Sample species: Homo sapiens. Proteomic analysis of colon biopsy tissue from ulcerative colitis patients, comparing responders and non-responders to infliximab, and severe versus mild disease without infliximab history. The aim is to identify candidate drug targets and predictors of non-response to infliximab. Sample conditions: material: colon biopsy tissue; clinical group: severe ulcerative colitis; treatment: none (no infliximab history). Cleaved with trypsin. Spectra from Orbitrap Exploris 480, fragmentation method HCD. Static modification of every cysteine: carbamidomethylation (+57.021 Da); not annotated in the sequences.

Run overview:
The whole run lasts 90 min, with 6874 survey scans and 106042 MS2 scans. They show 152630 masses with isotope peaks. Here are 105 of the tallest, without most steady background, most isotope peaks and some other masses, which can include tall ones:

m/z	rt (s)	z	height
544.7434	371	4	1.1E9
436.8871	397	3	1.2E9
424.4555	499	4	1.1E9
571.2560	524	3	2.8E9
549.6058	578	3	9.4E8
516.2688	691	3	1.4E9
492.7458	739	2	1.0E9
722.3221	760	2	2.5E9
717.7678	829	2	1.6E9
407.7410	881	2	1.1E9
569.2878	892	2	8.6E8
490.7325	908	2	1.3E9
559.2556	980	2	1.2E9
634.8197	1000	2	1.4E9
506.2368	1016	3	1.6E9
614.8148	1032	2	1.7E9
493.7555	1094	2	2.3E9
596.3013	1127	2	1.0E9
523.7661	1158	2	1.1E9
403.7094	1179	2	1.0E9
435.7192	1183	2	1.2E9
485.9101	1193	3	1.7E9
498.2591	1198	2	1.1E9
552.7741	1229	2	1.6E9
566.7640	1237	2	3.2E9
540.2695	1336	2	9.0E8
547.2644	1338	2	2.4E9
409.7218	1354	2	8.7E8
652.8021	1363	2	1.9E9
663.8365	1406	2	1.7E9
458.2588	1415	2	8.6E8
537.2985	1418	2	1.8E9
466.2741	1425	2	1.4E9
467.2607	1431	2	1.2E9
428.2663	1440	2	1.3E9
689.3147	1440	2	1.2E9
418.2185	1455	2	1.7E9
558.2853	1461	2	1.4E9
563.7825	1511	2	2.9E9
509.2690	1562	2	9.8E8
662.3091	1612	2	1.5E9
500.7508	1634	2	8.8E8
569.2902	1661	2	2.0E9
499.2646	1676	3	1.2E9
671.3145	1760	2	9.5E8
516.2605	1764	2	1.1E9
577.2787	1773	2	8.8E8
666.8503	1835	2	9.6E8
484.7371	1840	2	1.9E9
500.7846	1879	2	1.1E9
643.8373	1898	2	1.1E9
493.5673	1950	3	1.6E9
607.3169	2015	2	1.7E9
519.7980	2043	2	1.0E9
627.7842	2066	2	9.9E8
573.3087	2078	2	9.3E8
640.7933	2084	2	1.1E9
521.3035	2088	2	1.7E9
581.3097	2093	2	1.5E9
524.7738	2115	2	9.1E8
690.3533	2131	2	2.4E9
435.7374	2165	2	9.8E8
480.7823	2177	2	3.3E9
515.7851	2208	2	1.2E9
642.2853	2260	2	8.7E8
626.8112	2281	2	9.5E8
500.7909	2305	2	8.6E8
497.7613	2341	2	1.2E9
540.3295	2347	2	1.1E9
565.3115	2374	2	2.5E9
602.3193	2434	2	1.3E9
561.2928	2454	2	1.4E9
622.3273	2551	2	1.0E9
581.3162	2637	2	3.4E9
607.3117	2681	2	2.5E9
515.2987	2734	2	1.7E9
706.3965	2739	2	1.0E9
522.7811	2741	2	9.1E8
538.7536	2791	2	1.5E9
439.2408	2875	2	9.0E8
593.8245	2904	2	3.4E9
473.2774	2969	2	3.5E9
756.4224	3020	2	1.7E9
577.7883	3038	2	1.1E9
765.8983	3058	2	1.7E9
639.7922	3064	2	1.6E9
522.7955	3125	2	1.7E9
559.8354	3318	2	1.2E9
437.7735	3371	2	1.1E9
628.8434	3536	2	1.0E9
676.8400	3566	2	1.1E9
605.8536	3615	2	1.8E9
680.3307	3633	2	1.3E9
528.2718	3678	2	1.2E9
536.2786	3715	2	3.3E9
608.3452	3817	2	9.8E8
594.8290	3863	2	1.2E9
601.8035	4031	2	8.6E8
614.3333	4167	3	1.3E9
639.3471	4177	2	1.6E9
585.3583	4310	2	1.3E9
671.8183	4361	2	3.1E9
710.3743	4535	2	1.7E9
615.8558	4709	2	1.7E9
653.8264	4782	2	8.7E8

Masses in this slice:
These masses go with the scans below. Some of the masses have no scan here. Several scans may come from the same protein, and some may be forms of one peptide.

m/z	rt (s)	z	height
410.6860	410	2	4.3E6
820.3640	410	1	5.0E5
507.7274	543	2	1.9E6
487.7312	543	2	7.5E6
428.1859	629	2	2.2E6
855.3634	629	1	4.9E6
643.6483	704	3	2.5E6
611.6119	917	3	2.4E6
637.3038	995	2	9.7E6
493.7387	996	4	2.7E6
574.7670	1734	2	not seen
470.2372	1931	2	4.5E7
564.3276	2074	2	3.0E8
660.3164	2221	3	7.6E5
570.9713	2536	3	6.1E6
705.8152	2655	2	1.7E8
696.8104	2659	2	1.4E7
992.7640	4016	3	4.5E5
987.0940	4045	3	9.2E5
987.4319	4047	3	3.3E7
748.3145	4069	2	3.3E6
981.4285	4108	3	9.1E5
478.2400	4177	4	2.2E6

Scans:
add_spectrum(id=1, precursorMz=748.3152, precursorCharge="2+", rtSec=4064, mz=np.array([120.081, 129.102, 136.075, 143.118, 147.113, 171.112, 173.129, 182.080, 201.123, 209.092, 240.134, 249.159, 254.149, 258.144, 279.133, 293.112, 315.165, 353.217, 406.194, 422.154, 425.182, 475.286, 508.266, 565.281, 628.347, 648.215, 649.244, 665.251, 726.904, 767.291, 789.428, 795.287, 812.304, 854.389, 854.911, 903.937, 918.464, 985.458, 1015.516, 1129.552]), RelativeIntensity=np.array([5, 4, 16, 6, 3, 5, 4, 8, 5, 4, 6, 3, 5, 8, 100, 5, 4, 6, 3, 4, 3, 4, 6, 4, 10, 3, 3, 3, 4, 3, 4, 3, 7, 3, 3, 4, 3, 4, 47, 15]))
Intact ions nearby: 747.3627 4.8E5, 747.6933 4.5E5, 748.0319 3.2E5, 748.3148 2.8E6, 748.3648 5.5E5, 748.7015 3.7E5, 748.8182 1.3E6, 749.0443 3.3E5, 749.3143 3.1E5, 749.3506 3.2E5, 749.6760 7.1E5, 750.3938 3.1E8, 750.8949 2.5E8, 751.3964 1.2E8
Proposed peptides:
1. YEEENFYLEPY, very high
Protein: Cytochrome b-c1 complex subunit 7 (UQCRB, P14927)
Matched peaks:
mz,ion
182.080,y1
279.133,y2
293.112,b2
422.154,b3
812.304,b6
648.215,b5-NH3
795.287,b6-NH3
406.194,internal YLE
425.182,internal NFY
120.081,Imm-F
136.075,Imm-Y

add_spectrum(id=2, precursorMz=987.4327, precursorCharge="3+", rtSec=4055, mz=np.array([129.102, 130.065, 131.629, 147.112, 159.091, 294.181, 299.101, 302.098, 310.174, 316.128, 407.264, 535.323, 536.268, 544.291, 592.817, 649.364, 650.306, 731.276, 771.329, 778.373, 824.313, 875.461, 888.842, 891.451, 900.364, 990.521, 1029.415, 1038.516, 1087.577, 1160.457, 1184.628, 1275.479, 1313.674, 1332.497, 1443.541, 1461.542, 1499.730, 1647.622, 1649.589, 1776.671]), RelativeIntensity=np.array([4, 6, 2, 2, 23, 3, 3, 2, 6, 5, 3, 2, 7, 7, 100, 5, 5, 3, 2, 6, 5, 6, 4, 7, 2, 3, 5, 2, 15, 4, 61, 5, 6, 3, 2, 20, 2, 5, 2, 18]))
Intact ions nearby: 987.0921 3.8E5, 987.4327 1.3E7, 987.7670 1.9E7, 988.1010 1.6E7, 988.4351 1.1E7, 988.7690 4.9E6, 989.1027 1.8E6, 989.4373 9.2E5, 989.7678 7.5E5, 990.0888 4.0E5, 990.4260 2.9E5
Proposed peptides:
1. KPEDWDEEMDGEWEPPVIQNPEYK, very high
Protein: Calreticulin (CALR, P27797)
Matched peaks:
mz,ion
147.112,y1
310.174,y2
536.268,y4
650.306,y5
778.373,y6
891.451,y7
990.521,y8
1087.577,y9
544.291,y9²⁺
1184.628,y10
592.817,y10²⁺
1313.674,y11
1499.730,y12
771.329,b6
900.364,b7
1029.415,b8
1160.457,b9
1275.479,b10
1332.497,b11
1461.542,b12
731.276,b12²⁺
1647.622,b13
824.313,b13²⁺
1776.671,b14
888.842,b14²⁺
129.102,y1-H2O
1443.541,b12-H2O
294.181,internal PPV
302.098,internal DGE
316.128,internal EW
407.264,internal PPVI
535.323,internal PPVIQ
649.364,internal PPVIQN
159.091,Imm-W

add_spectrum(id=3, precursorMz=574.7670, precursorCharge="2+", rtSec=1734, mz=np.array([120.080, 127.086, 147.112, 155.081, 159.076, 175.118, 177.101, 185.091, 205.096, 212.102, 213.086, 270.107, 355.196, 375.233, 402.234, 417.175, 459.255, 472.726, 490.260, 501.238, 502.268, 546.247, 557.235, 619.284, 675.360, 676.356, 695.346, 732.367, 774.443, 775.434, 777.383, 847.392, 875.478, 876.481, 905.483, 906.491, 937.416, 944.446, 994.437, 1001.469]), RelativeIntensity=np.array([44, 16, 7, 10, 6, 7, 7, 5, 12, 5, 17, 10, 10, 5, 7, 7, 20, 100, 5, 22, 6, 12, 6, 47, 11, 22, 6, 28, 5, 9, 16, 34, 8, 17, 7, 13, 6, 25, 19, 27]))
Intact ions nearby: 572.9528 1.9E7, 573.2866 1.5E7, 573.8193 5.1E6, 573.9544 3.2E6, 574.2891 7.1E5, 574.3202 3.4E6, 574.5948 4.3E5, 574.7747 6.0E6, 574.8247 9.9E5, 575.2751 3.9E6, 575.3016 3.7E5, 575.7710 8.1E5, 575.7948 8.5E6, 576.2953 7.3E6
Proposed peptides:
1. FGPDICGPGTK, high
Protein: Calreticulin (CALR, P27797)
Matched peaks:
mz,ion
147.112,y1
402.234,y4
459.255,y5
619.284,y6
732.367,y7
847.392,y8
944.446,y9
472.726,y9²⁺
1001.469,y10
501.238,y10²⁺
205.096,b2
417.175,b4
177.101,a2
127.086,internal GP-CO
155.081,internal GP
159.076,internal GT
185.091,internal PD-CO
212.102,internal GPG
213.086,internal PD
270.107,internal GPD
120.080,Imm-F

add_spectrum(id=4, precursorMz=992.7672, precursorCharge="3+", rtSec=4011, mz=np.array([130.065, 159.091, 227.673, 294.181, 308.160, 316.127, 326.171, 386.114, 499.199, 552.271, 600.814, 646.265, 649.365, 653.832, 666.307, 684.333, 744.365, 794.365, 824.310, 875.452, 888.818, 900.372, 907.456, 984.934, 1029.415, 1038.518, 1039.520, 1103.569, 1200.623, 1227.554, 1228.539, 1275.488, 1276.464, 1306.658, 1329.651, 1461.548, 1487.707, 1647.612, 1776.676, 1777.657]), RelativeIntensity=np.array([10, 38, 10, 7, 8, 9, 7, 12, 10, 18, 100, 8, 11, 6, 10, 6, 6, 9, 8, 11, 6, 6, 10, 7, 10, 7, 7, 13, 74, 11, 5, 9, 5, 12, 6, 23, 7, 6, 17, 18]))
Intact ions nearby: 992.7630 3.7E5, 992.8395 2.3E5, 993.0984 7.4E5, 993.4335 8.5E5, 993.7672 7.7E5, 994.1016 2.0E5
Proposed peptides: no confident match

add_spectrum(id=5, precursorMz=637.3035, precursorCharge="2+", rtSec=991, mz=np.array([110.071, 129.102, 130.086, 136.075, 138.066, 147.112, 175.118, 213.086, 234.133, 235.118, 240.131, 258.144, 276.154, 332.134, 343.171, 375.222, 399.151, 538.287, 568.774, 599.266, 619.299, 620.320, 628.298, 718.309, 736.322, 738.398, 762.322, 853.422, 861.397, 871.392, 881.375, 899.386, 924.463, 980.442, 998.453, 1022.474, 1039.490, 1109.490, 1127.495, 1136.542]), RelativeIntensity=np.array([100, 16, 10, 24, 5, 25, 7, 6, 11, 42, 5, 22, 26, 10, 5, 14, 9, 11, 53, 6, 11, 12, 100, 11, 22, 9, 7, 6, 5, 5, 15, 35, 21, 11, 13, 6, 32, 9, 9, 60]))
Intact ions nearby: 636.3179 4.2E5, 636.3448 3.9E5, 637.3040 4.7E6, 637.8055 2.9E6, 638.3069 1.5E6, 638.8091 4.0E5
Proposed peptides:
1. HPDADSLYVEK, very high
Protein: Tyrosine--tRNA ligase, cytoplasmic (YARS1, P54577)
Matched peaks:
mz,ion
147.112,y1
276.154,y2
375.222,y3
538.287,y4
738.398,y6
853.422,y7
924.463,y8
1039.490,y9
1136.542,y10
568.774,y10²⁺
235.118,b2
736.322,b7
899.386,b8
998.453,b9
1127.495,b10
129.102,y1-H2O
130.086,y1-NH3
258.144,y2-H2O
332.134,b3-H2O
718.309,b7-H2O
881.375,b8-H2O
980.442,b9-H2O
1109.490,b10-H2O
871.392,a8
628.298,precursor-H2O²⁺
213.086,internal PD
399.151,internal PDAD
599.266,internal PDADSL
110.071,Imm-H
136.075,Imm-Y

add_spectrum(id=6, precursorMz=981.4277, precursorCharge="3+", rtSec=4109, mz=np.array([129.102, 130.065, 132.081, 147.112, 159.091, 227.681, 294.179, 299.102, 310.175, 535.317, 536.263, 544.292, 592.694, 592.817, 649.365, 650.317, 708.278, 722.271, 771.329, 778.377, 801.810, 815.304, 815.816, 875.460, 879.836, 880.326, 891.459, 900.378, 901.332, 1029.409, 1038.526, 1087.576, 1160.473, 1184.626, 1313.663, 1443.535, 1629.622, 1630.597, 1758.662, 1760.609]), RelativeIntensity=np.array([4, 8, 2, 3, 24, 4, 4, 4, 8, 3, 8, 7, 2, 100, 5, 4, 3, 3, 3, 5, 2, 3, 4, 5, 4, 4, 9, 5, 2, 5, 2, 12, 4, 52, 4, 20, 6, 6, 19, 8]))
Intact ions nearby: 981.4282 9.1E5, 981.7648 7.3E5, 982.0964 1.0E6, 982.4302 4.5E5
Compared with scan 2, this peptide measures about 18.01 Da lighter. Shared peaks include scan 2's y5, y6, y7, y9, y9²⁺, y10, y10²⁺ and y11. Moved by the same mass, divided by the ion's charge: scan 2's b12 to 1443.535, b12²⁺ to 722.271, b13 to 1629.622, b13²⁺ to 815.304, b14 to 1758.662.
Proposed peptides:
1. KPEDWDEEMD[-18.0106]GEWEPPVIQNPEYK, low
2. KPEDWDEEMDGE[-18.0106]WEPPVIQNPEYK, very low
Too few site-determining ions to place the modification firmly.
Protein: Calreticulin (CALR, P27797)
Matched peaks, taking the likeliest candidate:
mz,ion
147.112,y1
310.175,y2
536.263,y4
650.317,y5
778.377,y6
891.459,y7
1087.576,y9
544.292,y9²⁺
1184.626,y10
592.817,y10²⁺
1313.663,y11
771.329,b6
900.378,b7
1029.409,b8
1160.473,b9
1443.535,b12
722.271,b12²⁺
1629.622,b13
815.304,b13²⁺
1758.662,b14
879.836,b14²⁺
129.102,y1-H2O
294.179,internal PPV
649.365,internal PPVIQN
159.091,Imm-W

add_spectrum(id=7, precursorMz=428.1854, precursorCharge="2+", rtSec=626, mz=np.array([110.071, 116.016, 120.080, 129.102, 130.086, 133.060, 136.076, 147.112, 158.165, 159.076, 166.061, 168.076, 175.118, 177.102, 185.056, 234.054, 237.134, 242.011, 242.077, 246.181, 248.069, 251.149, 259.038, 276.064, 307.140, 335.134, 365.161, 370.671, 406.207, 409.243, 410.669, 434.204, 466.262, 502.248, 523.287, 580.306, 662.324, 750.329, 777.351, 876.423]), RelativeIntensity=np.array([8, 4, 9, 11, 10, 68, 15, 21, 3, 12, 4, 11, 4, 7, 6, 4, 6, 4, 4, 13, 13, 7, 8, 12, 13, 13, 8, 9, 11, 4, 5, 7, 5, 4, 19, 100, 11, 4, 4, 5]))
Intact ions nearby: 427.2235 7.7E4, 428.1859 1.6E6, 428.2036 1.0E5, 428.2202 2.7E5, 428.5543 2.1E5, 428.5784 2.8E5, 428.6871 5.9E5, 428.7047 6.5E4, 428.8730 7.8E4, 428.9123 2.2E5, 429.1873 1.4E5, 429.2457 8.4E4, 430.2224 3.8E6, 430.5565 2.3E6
Proposed peptides:
1. DCGGGYVK, very high
Protein: Calreticulin (CALR, P27797)
Matched peaks:
mz,ion
147.112,y1
246.181,y2
409.243,y3
466.262,y4
523.287,y5
580.306,y6
370.671,y7²⁺
276.064,b2
129.102,y1-H2O
130.086,y1-NH3
248.069,a2
335.134,internal GGGY
136.076,Imm-Y

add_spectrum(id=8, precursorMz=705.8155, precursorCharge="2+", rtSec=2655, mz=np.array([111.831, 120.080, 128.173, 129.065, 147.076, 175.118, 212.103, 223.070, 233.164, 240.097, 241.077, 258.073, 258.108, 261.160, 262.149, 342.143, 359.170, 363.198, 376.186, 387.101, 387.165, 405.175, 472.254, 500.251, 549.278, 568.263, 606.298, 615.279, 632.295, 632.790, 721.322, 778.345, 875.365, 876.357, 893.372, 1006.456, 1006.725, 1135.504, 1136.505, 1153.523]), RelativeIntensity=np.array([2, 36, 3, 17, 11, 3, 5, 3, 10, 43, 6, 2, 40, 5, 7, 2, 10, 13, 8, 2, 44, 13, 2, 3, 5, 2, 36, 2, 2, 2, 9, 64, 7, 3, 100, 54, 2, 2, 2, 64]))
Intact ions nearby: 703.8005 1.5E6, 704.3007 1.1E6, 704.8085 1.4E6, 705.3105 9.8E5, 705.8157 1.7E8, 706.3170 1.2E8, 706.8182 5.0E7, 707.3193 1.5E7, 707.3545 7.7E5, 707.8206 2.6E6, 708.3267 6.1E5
Proposed peptides:
1. EQFLDGDGWTSR, very high
Protein: Calreticulin (CALR, P27797)
Matched peaks:
mz,ion
175.118,y1
262.149,y2
363.198,y3
549.278,y4
606.298,y5
721.322,y6
778.345,y7
893.372,y8
1006.456,y9
1153.523,y10
258.108,b2
405.175,b3
875.365,y8-H2O
1135.504,y10-H2O
1136.505,y10-NH3
568.263,y10-H2O²⁺
632.295,y11-H2O²⁺
240.097,b2-H2O
387.165,b3-H2O
500.251,b4-H2O
615.279,b5-H2O
233.164,internal FL-CO
261.160,internal FL
376.186,internal FLD
120.080,Imm-F

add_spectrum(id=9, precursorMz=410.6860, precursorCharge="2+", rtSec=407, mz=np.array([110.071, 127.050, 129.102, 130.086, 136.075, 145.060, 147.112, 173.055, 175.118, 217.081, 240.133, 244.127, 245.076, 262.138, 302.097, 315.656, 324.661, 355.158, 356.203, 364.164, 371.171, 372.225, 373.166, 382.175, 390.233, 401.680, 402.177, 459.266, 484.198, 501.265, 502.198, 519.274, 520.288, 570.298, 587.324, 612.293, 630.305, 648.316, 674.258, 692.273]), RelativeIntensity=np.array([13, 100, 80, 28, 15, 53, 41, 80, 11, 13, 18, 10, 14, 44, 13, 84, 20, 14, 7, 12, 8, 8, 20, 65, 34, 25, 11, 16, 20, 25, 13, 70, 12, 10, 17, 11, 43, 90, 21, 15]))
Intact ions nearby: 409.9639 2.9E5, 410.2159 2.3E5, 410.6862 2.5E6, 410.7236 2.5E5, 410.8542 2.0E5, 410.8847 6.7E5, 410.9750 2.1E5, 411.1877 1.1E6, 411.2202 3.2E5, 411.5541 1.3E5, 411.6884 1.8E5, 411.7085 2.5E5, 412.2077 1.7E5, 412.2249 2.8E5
Proposed peptides:
1. GDEEKDK, very high
Protein: Calreticulin (CALR, P27797)
Matched peaks:
mz,ion
147.112,y1
262.138,y2
390.233,y3
519.274,y4
648.316,y5
324.661,y5²⁺
382.175,y6²⁺
173.055,b2
302.097,b3
674.258,b6
129.102,y1-H2O
130.086,y1-NH3
244.127,y2-H2O
372.225,y3-H2O
501.265,y4-H2O
630.305,y5-H2O
315.656,y5-H2O²⁺
373.166,y6-H2O²⁺
145.060,a2
401.680,precursor-H2O²⁺
402.177,precursor-NH3²⁺
217.081,internal DE-CO
245.076,internal DE

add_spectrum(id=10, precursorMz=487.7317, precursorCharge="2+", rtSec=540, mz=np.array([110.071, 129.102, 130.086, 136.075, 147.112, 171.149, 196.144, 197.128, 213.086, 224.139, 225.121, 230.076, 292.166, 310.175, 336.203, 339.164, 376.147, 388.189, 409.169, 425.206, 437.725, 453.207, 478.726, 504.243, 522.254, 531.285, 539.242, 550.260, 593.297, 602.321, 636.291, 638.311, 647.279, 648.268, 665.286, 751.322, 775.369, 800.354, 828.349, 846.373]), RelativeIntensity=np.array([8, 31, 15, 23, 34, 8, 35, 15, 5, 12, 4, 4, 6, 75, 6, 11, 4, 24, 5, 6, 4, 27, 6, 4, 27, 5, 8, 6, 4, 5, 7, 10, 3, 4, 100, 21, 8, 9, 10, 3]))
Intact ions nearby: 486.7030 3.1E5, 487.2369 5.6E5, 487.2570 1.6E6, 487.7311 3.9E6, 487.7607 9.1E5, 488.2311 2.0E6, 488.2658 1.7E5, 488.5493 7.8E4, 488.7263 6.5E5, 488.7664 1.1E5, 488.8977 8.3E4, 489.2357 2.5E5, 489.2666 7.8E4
Proposed peptides:
1. QID[-18.0106]NPDYK, low
Protein: Calreticulin (CALR, P27797), if the peptide is right
Matched peaks:
mz,ion
147.112,y1
310.175,y2
425.206,y3
522.254,y4
636.291,y5
339.164,b3
453.207,b4
550.260,b5
665.286,b6
828.349,b7
129.102,y1-H2O
130.086,y1-NH3
292.166,y2-H2O
504.243,y4-H2O
224.139,b2-H2O
225.121,b2-NH3
647.279,b6-H2O
800.354,a7
478.726,precursor-H2O²⁺
213.086,internal PD
376.147,internal PDY
136.075,Imm-Y

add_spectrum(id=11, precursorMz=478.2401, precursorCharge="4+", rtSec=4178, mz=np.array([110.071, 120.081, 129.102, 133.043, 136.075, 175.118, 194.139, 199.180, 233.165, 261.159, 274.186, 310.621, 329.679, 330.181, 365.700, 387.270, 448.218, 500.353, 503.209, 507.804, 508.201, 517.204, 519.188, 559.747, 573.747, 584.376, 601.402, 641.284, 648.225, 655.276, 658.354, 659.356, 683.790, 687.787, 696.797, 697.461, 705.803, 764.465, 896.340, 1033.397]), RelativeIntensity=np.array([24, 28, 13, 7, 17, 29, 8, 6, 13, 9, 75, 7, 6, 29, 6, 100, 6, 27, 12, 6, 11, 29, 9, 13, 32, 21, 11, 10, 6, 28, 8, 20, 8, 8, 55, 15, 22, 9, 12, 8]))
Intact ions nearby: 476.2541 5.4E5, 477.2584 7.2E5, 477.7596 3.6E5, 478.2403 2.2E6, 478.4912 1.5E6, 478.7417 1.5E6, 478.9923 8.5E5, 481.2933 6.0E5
Proposed peptides:
1. CKDDEFTHLYTLIVR, very high
Protein: Calreticulin (CALR, P27797)
Matched peaks:
mz,ion
175.118,y1
274.186,y2
387.270,y3
194.139,y3²⁺
500.353,y4
601.402,y5
764.465,y6
507.804,y8²⁺
519.188,b4
648.225,b5
896.340,b7
1033.397,b8
517.204,b8²⁺
573.747,b9²⁺
655.276,b10²⁺
705.803,b11²⁺
584.376,y5-NH3
508.201,b8-H2O²⁺
696.797,b11-H2O²⁺
133.043,a1
110.071,Imm-H
120.081,Imm-F
136.075,Imm-Y

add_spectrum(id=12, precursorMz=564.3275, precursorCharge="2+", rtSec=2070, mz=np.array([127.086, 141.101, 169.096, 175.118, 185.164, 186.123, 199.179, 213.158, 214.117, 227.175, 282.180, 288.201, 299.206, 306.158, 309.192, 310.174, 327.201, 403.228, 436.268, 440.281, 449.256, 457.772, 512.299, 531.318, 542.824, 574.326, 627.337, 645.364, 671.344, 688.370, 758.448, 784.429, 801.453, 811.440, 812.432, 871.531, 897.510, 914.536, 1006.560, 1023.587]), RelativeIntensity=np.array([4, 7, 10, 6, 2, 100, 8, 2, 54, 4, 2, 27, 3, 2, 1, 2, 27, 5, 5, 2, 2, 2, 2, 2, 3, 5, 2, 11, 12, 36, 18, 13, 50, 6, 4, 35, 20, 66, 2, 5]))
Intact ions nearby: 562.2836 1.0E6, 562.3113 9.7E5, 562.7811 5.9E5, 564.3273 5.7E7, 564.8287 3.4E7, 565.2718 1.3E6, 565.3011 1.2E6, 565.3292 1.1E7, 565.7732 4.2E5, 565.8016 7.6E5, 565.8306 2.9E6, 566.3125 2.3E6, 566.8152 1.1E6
Proposed peptides:
1. NVLINK[+43.0058]DIR, high
Protein: Calreticulin (CALR, P27797)
Matched peaks:
mz,ion
175.118,y1
288.201,y2
403.228,y3
574.326,y4
688.370,y5
801.453,y6
914.536,y7
457.772,y7²⁺
214.117,b2
327.201,b3
440.281,b4
671.344,y5-NH3
784.429,y6-NH3
897.510,y7-NH3
449.256,y7-NH3²⁺
309.192,b3-H2O
310.174,b3-NH3
186.123,a2
299.206,a3
185.164,internal VL-CO
199.179,internal LI-CO
213.158,internal VL
227.175,internal LI

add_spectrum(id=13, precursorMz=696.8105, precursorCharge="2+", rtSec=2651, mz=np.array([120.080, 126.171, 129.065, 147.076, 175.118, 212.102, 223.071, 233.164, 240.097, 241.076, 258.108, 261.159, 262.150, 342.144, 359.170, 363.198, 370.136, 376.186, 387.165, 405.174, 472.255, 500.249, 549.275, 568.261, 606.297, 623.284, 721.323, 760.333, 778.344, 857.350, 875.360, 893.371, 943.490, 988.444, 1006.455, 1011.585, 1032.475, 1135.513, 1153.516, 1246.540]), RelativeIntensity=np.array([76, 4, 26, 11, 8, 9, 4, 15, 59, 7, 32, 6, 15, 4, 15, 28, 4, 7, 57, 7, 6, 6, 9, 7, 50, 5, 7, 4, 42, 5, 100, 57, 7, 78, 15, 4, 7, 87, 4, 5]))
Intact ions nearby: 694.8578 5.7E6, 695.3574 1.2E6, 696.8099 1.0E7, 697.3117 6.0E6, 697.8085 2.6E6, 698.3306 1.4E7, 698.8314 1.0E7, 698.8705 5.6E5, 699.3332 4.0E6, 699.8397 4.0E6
Proposed peptides: not identified

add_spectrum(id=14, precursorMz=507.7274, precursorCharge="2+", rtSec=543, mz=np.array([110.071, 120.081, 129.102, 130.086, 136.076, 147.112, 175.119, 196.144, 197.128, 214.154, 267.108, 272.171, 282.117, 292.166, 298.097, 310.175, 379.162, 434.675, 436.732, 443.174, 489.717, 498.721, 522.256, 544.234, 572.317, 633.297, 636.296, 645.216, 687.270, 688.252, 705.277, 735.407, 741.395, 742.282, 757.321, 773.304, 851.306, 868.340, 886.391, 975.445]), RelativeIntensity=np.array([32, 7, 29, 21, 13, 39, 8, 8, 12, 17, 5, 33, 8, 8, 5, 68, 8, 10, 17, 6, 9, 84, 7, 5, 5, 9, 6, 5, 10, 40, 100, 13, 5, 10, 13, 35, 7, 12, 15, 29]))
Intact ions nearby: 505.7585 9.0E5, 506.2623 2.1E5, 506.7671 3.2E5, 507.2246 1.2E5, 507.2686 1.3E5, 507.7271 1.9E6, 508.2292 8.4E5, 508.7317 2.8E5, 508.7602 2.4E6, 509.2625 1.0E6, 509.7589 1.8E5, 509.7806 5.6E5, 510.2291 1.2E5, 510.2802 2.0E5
Proposed peptides:
1. QIDNPDYK + a sodium ion in place of a proton (+21.982 Da) (site open), high
Protein: Calreticulin (CALR, P27797)
Matched peaks:
mz,ion
147.112,y1
310.175,y2
522.256,y4
636.296,y5
773.304,y6
886.391,y7
379.162,b3
705.277,b6
868.340,b7
129.102,y1-H2O
130.086,y1-NH3
292.166,y2-H2O
687.270,b6-H2O
688.252,b6-NH3
851.306,b7-NH3
214.154,a2
498.721,precursor-H2O²⁺
136.076,Imm-Y

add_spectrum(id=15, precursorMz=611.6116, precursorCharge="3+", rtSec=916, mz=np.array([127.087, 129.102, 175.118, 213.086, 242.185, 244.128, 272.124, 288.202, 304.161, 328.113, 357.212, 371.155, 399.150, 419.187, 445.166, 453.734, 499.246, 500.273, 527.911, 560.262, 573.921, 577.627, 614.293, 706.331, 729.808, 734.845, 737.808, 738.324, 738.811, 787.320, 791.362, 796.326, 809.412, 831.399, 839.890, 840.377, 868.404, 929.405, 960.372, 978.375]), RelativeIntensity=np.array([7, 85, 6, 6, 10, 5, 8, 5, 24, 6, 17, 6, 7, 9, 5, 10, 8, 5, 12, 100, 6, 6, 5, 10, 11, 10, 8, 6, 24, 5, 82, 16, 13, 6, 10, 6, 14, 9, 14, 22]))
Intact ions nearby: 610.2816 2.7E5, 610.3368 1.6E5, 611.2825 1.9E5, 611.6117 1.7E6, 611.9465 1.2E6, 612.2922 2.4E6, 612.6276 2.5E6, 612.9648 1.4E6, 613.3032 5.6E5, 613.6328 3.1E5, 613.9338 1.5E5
Proposed peptides:
1. IKDPDASKPEDW[+31.9898]DER, very low
Protein: Calreticulin (CALR, P27797), if the peptide is right
Matched peaks:
mz,ion
175.118,y1
304.161,y2
419.187,y3
978.375,y7
738.811,y12²⁺
796.326,y13²⁺
573.921,y14³⁺
242.185,b2
357.212,b3
960.372,y7-H2O
729.808,y12-H2O²⁺
787.320,y13-H2O²⁺
328.113,internal DPD
371.155,internal PDAS
399.150,internal DPDA
499.246,internal PDASK

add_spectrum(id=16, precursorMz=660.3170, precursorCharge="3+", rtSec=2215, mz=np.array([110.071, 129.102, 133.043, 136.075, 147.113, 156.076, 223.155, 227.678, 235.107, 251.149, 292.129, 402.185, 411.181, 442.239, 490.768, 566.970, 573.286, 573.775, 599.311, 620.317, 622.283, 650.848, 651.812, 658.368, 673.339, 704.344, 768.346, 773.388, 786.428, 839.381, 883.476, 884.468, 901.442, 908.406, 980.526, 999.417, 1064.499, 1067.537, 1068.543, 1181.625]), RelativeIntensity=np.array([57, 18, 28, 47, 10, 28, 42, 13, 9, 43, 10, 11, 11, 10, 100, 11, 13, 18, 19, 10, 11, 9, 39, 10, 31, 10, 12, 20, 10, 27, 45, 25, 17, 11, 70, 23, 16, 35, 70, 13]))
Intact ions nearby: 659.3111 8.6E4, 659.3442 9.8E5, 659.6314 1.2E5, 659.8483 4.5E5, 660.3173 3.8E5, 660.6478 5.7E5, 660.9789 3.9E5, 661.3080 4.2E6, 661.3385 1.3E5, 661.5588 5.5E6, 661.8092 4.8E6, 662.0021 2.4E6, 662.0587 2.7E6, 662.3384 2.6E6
Proposed peptides:
1. LHCQTQACPPLSWPQR, very high
Protein: Interleukin-1 receptor-associated kinase 1 (IRAK1, P51617)
Matched peaks:
mz,ion
673.339,y5
786.428,y6
883.476,y7
442.239,y7²⁺
980.526,y8
490.768,y8²⁺
251.149,b2
411.181,b3
768.346,b6
839.381,b7
999.417,b8
622.283,b5-H2O
223.155,a2
110.071,Imm-H
133.043,Imm-C(cam)

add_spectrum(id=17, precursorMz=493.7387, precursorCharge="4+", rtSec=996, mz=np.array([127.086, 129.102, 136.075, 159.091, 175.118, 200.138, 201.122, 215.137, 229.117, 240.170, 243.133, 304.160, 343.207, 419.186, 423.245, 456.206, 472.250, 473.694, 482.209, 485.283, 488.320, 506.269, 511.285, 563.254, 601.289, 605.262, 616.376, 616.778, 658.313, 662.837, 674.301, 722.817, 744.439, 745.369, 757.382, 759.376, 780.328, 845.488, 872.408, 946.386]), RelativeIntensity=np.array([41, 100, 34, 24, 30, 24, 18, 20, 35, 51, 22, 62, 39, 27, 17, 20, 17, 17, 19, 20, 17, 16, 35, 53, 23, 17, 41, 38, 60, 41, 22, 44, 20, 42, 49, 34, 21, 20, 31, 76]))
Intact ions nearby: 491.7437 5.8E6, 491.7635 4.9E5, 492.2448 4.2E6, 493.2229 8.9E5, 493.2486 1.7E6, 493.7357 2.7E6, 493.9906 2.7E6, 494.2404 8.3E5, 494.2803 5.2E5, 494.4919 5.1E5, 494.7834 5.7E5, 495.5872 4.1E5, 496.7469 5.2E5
Proposed peptides:
1. KIK[+43.0058]DPDASKPEDWDER, low
2. K[+43.0058]IKDPDASKPEDWDER, very low
Too few site-determining ions to place the modification firmly.
Protein: Calreticulin (CALR, P27797)
Matched peaks, taking the likeliest candidate:
mz,ion
175.118,y1
304.160,y2
419.186,y3
605.262,y4
946.386,y7
473.694,y7²⁺
616.778,y10²⁺
722.817,y12²⁺
482.209,y12³⁺
780.328,y13²⁺
511.285,b4-NH3
159.091,Imm-W

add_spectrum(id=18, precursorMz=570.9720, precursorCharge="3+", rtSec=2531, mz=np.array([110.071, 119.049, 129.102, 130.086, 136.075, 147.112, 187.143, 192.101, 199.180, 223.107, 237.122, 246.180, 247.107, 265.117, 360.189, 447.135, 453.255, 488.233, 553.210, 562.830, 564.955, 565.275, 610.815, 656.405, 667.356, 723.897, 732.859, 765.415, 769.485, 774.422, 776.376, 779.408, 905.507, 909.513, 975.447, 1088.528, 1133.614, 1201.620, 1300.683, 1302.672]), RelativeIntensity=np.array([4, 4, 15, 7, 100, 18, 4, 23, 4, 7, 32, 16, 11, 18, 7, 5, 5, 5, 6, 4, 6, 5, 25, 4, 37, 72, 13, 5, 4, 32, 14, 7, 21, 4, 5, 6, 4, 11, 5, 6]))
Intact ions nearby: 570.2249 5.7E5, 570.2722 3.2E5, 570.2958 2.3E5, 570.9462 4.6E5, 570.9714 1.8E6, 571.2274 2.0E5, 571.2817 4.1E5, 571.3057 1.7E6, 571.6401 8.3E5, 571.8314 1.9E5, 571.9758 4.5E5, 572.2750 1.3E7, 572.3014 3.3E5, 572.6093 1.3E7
Proposed peptides:
1. YTLIVRPDNTYEVK, high
Protein: Calreticulin (CALR, P27797)
Matched peaks:
mz,ion
147.112,y1
246.180,y2
610.815,y10²⁺
667.356,y11²⁺
723.897,y12²⁺
774.422,y13²⁺
265.117,b2
129.102,y1-H2O
130.086,y1-NH3
765.415,y13-H2O²⁺
247.107,b2-H2O
360.189,b3-H2O
237.122,a2
136.075,Imm-Y

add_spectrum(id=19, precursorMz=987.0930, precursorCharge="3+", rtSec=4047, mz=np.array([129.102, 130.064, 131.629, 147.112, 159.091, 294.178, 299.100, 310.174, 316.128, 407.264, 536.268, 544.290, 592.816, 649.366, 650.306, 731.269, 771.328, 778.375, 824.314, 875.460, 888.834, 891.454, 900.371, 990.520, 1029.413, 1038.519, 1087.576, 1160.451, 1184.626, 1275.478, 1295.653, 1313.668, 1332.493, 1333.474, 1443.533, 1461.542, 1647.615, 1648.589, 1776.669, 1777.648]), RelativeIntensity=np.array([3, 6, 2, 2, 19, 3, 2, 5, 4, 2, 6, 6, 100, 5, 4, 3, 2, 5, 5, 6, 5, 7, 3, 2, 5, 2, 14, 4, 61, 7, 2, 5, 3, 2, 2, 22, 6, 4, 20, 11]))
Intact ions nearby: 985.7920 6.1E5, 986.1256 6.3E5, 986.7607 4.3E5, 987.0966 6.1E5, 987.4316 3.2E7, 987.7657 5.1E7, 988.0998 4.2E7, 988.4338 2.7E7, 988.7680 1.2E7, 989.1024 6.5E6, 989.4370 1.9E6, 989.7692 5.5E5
Proposed peptides: unknown

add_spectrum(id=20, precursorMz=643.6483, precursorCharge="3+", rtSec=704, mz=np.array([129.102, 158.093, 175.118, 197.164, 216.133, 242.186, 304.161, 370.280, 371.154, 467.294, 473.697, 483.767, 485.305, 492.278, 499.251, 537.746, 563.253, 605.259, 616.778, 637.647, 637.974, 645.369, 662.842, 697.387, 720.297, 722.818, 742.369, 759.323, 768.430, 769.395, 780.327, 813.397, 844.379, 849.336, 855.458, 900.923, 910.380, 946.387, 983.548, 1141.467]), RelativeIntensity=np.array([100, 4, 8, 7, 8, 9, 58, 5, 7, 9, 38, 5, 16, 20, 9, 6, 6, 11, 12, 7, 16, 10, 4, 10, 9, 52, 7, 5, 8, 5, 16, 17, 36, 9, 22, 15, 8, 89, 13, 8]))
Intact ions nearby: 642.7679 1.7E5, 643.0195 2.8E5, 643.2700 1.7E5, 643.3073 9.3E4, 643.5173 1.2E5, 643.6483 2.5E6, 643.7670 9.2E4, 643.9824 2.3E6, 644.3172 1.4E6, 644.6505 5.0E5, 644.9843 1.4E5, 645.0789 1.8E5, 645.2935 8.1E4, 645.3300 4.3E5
Proposed peptides:
1. KIKDPDASKPEDWDER, very high
Protein: Calreticulin (CALR, P27797)
Matched peaks:
mz,ion
175.118,y1
304.161,y2
605.259,y4
720.297,y5
849.336,y6
946.387,y7
473.697,y7²⁺
537.746,y8²⁺
616.778,y10²⁺
722.818,y12²⁺
780.327,y13²⁺
844.379,y14²⁺
563.253,y14³⁺
900.923,y15²⁺
242.186,b2
370.280,b3
485.305,b4
697.387,b6
768.430,b7
855.458,b8
983.548,b9
492.278,b9²⁺
662.842,b12²⁺
813.397,b14²⁺
158.093,y1-NH3
467.294,b4-H2O
483.767,b9-NH3²⁺
637.647,precursor-H2O³⁺
637.974,precursor-NH3³⁺
216.133,internal SK
371.154,internal PDAS
499.251,internal PDASK

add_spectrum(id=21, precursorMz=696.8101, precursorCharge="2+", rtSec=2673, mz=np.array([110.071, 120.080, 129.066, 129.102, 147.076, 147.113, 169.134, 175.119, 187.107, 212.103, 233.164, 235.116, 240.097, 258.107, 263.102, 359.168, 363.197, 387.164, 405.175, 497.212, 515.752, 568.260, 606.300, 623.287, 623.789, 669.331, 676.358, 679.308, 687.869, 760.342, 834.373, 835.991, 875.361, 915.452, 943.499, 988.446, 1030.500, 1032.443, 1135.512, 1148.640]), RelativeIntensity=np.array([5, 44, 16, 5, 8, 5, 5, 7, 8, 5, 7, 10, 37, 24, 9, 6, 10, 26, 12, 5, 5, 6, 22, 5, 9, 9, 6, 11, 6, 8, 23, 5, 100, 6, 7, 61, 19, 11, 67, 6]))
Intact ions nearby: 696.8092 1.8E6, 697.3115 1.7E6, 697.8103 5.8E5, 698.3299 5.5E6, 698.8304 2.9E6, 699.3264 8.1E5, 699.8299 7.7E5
Relative to scan 8, the neutral mass is about 18.01 Da lighter. Shared peaks include that scan's b2, b3, y1, y3 and y5. Moved by the same mass: that scan's y7 to 760.342, y8 to 875.361, y9 to 988.446, y10 to 1135.512.
Proposed peptides:
1. EQFLDGD[-18.0106]GWTSR, moderate
2. EQFLD[-18.0106]GDGWTSR, very low
Too few site-determining ions to place the modification firmly.
Protein: Calreticulin (CALR, P27797)
Matched peaks, taking the likeliest candidate:
mz,ion
175.119,y1
363.197,y3
606.300,y5
760.342,y7
875.361,y8
988.446,y9
1135.512,y10
568.260,y10²⁺
258.107,b2
405.175,b3
623.287,y11-H2O²⁺
240.097,b2-H2O
387.164,b3-H2O
120.080,Imm-F

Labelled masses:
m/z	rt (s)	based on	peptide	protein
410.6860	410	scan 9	GDEEKDK	CALR
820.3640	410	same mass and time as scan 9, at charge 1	GDEEKDK	CALR
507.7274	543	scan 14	QIDNPDYK plus a sodium ion in place of a proton (+21.982 Da), site not determined	CALR
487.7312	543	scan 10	QID[-18.0106]NPDYK (only a guess)	CALR, if the peptide is right
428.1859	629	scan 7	DCGGGYVK	CALR
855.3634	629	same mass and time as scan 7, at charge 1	DCGGGYVK	CALR
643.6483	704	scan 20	KIKDPDASKPEDWDER	CALR
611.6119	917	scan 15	IKDPDASKPEDW[+31.9898]DER (only a guess)	CALR, if the peptide is right
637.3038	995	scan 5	HPDADSLYVEK	YARS1
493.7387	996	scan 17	KIK[+43.0058]DPDASKPEDWDER (site uncertain)	CALR
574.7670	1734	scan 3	FGPDICGPGTK	CALR
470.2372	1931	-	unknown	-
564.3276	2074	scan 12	NVLINK[+43.0058]DIR	CALR
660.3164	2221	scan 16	LHCQTQACPPLSWPQR	IRAK1
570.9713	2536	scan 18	YTLIVRPDNTYEVK	CALR
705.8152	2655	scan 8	EQFLDGDGWTSR	CALR
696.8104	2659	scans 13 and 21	EQFLDGD[-18.0106]GWTSR (site uncertain)	CALR
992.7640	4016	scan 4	unknown	-
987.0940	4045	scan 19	unknown	-
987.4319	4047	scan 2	KPEDWDEEMDGEWEPPVIQNPEYK	CALR
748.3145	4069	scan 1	YEEENFYLEPY	UQCRB
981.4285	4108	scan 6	KPEDWDEEMD[-18.0106]GEWEPPVIQNPEYK (site uncertain)	CALR
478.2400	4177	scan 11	CKDDEFTHLYTLIVR	CALR

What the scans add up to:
- Scans 2, 3, 6, 7, 8, 9, 11, 12, 14, 17, 18, 20 and 21: 10 peptides of Calreticulin (CALR, P27797). These scans cover residues 25-36, 58-64, 104-111, 132-142, 154-185, 207-222, 249-272 and 279-286 of its 417 residues. Scans 10 and 15 may belong here too.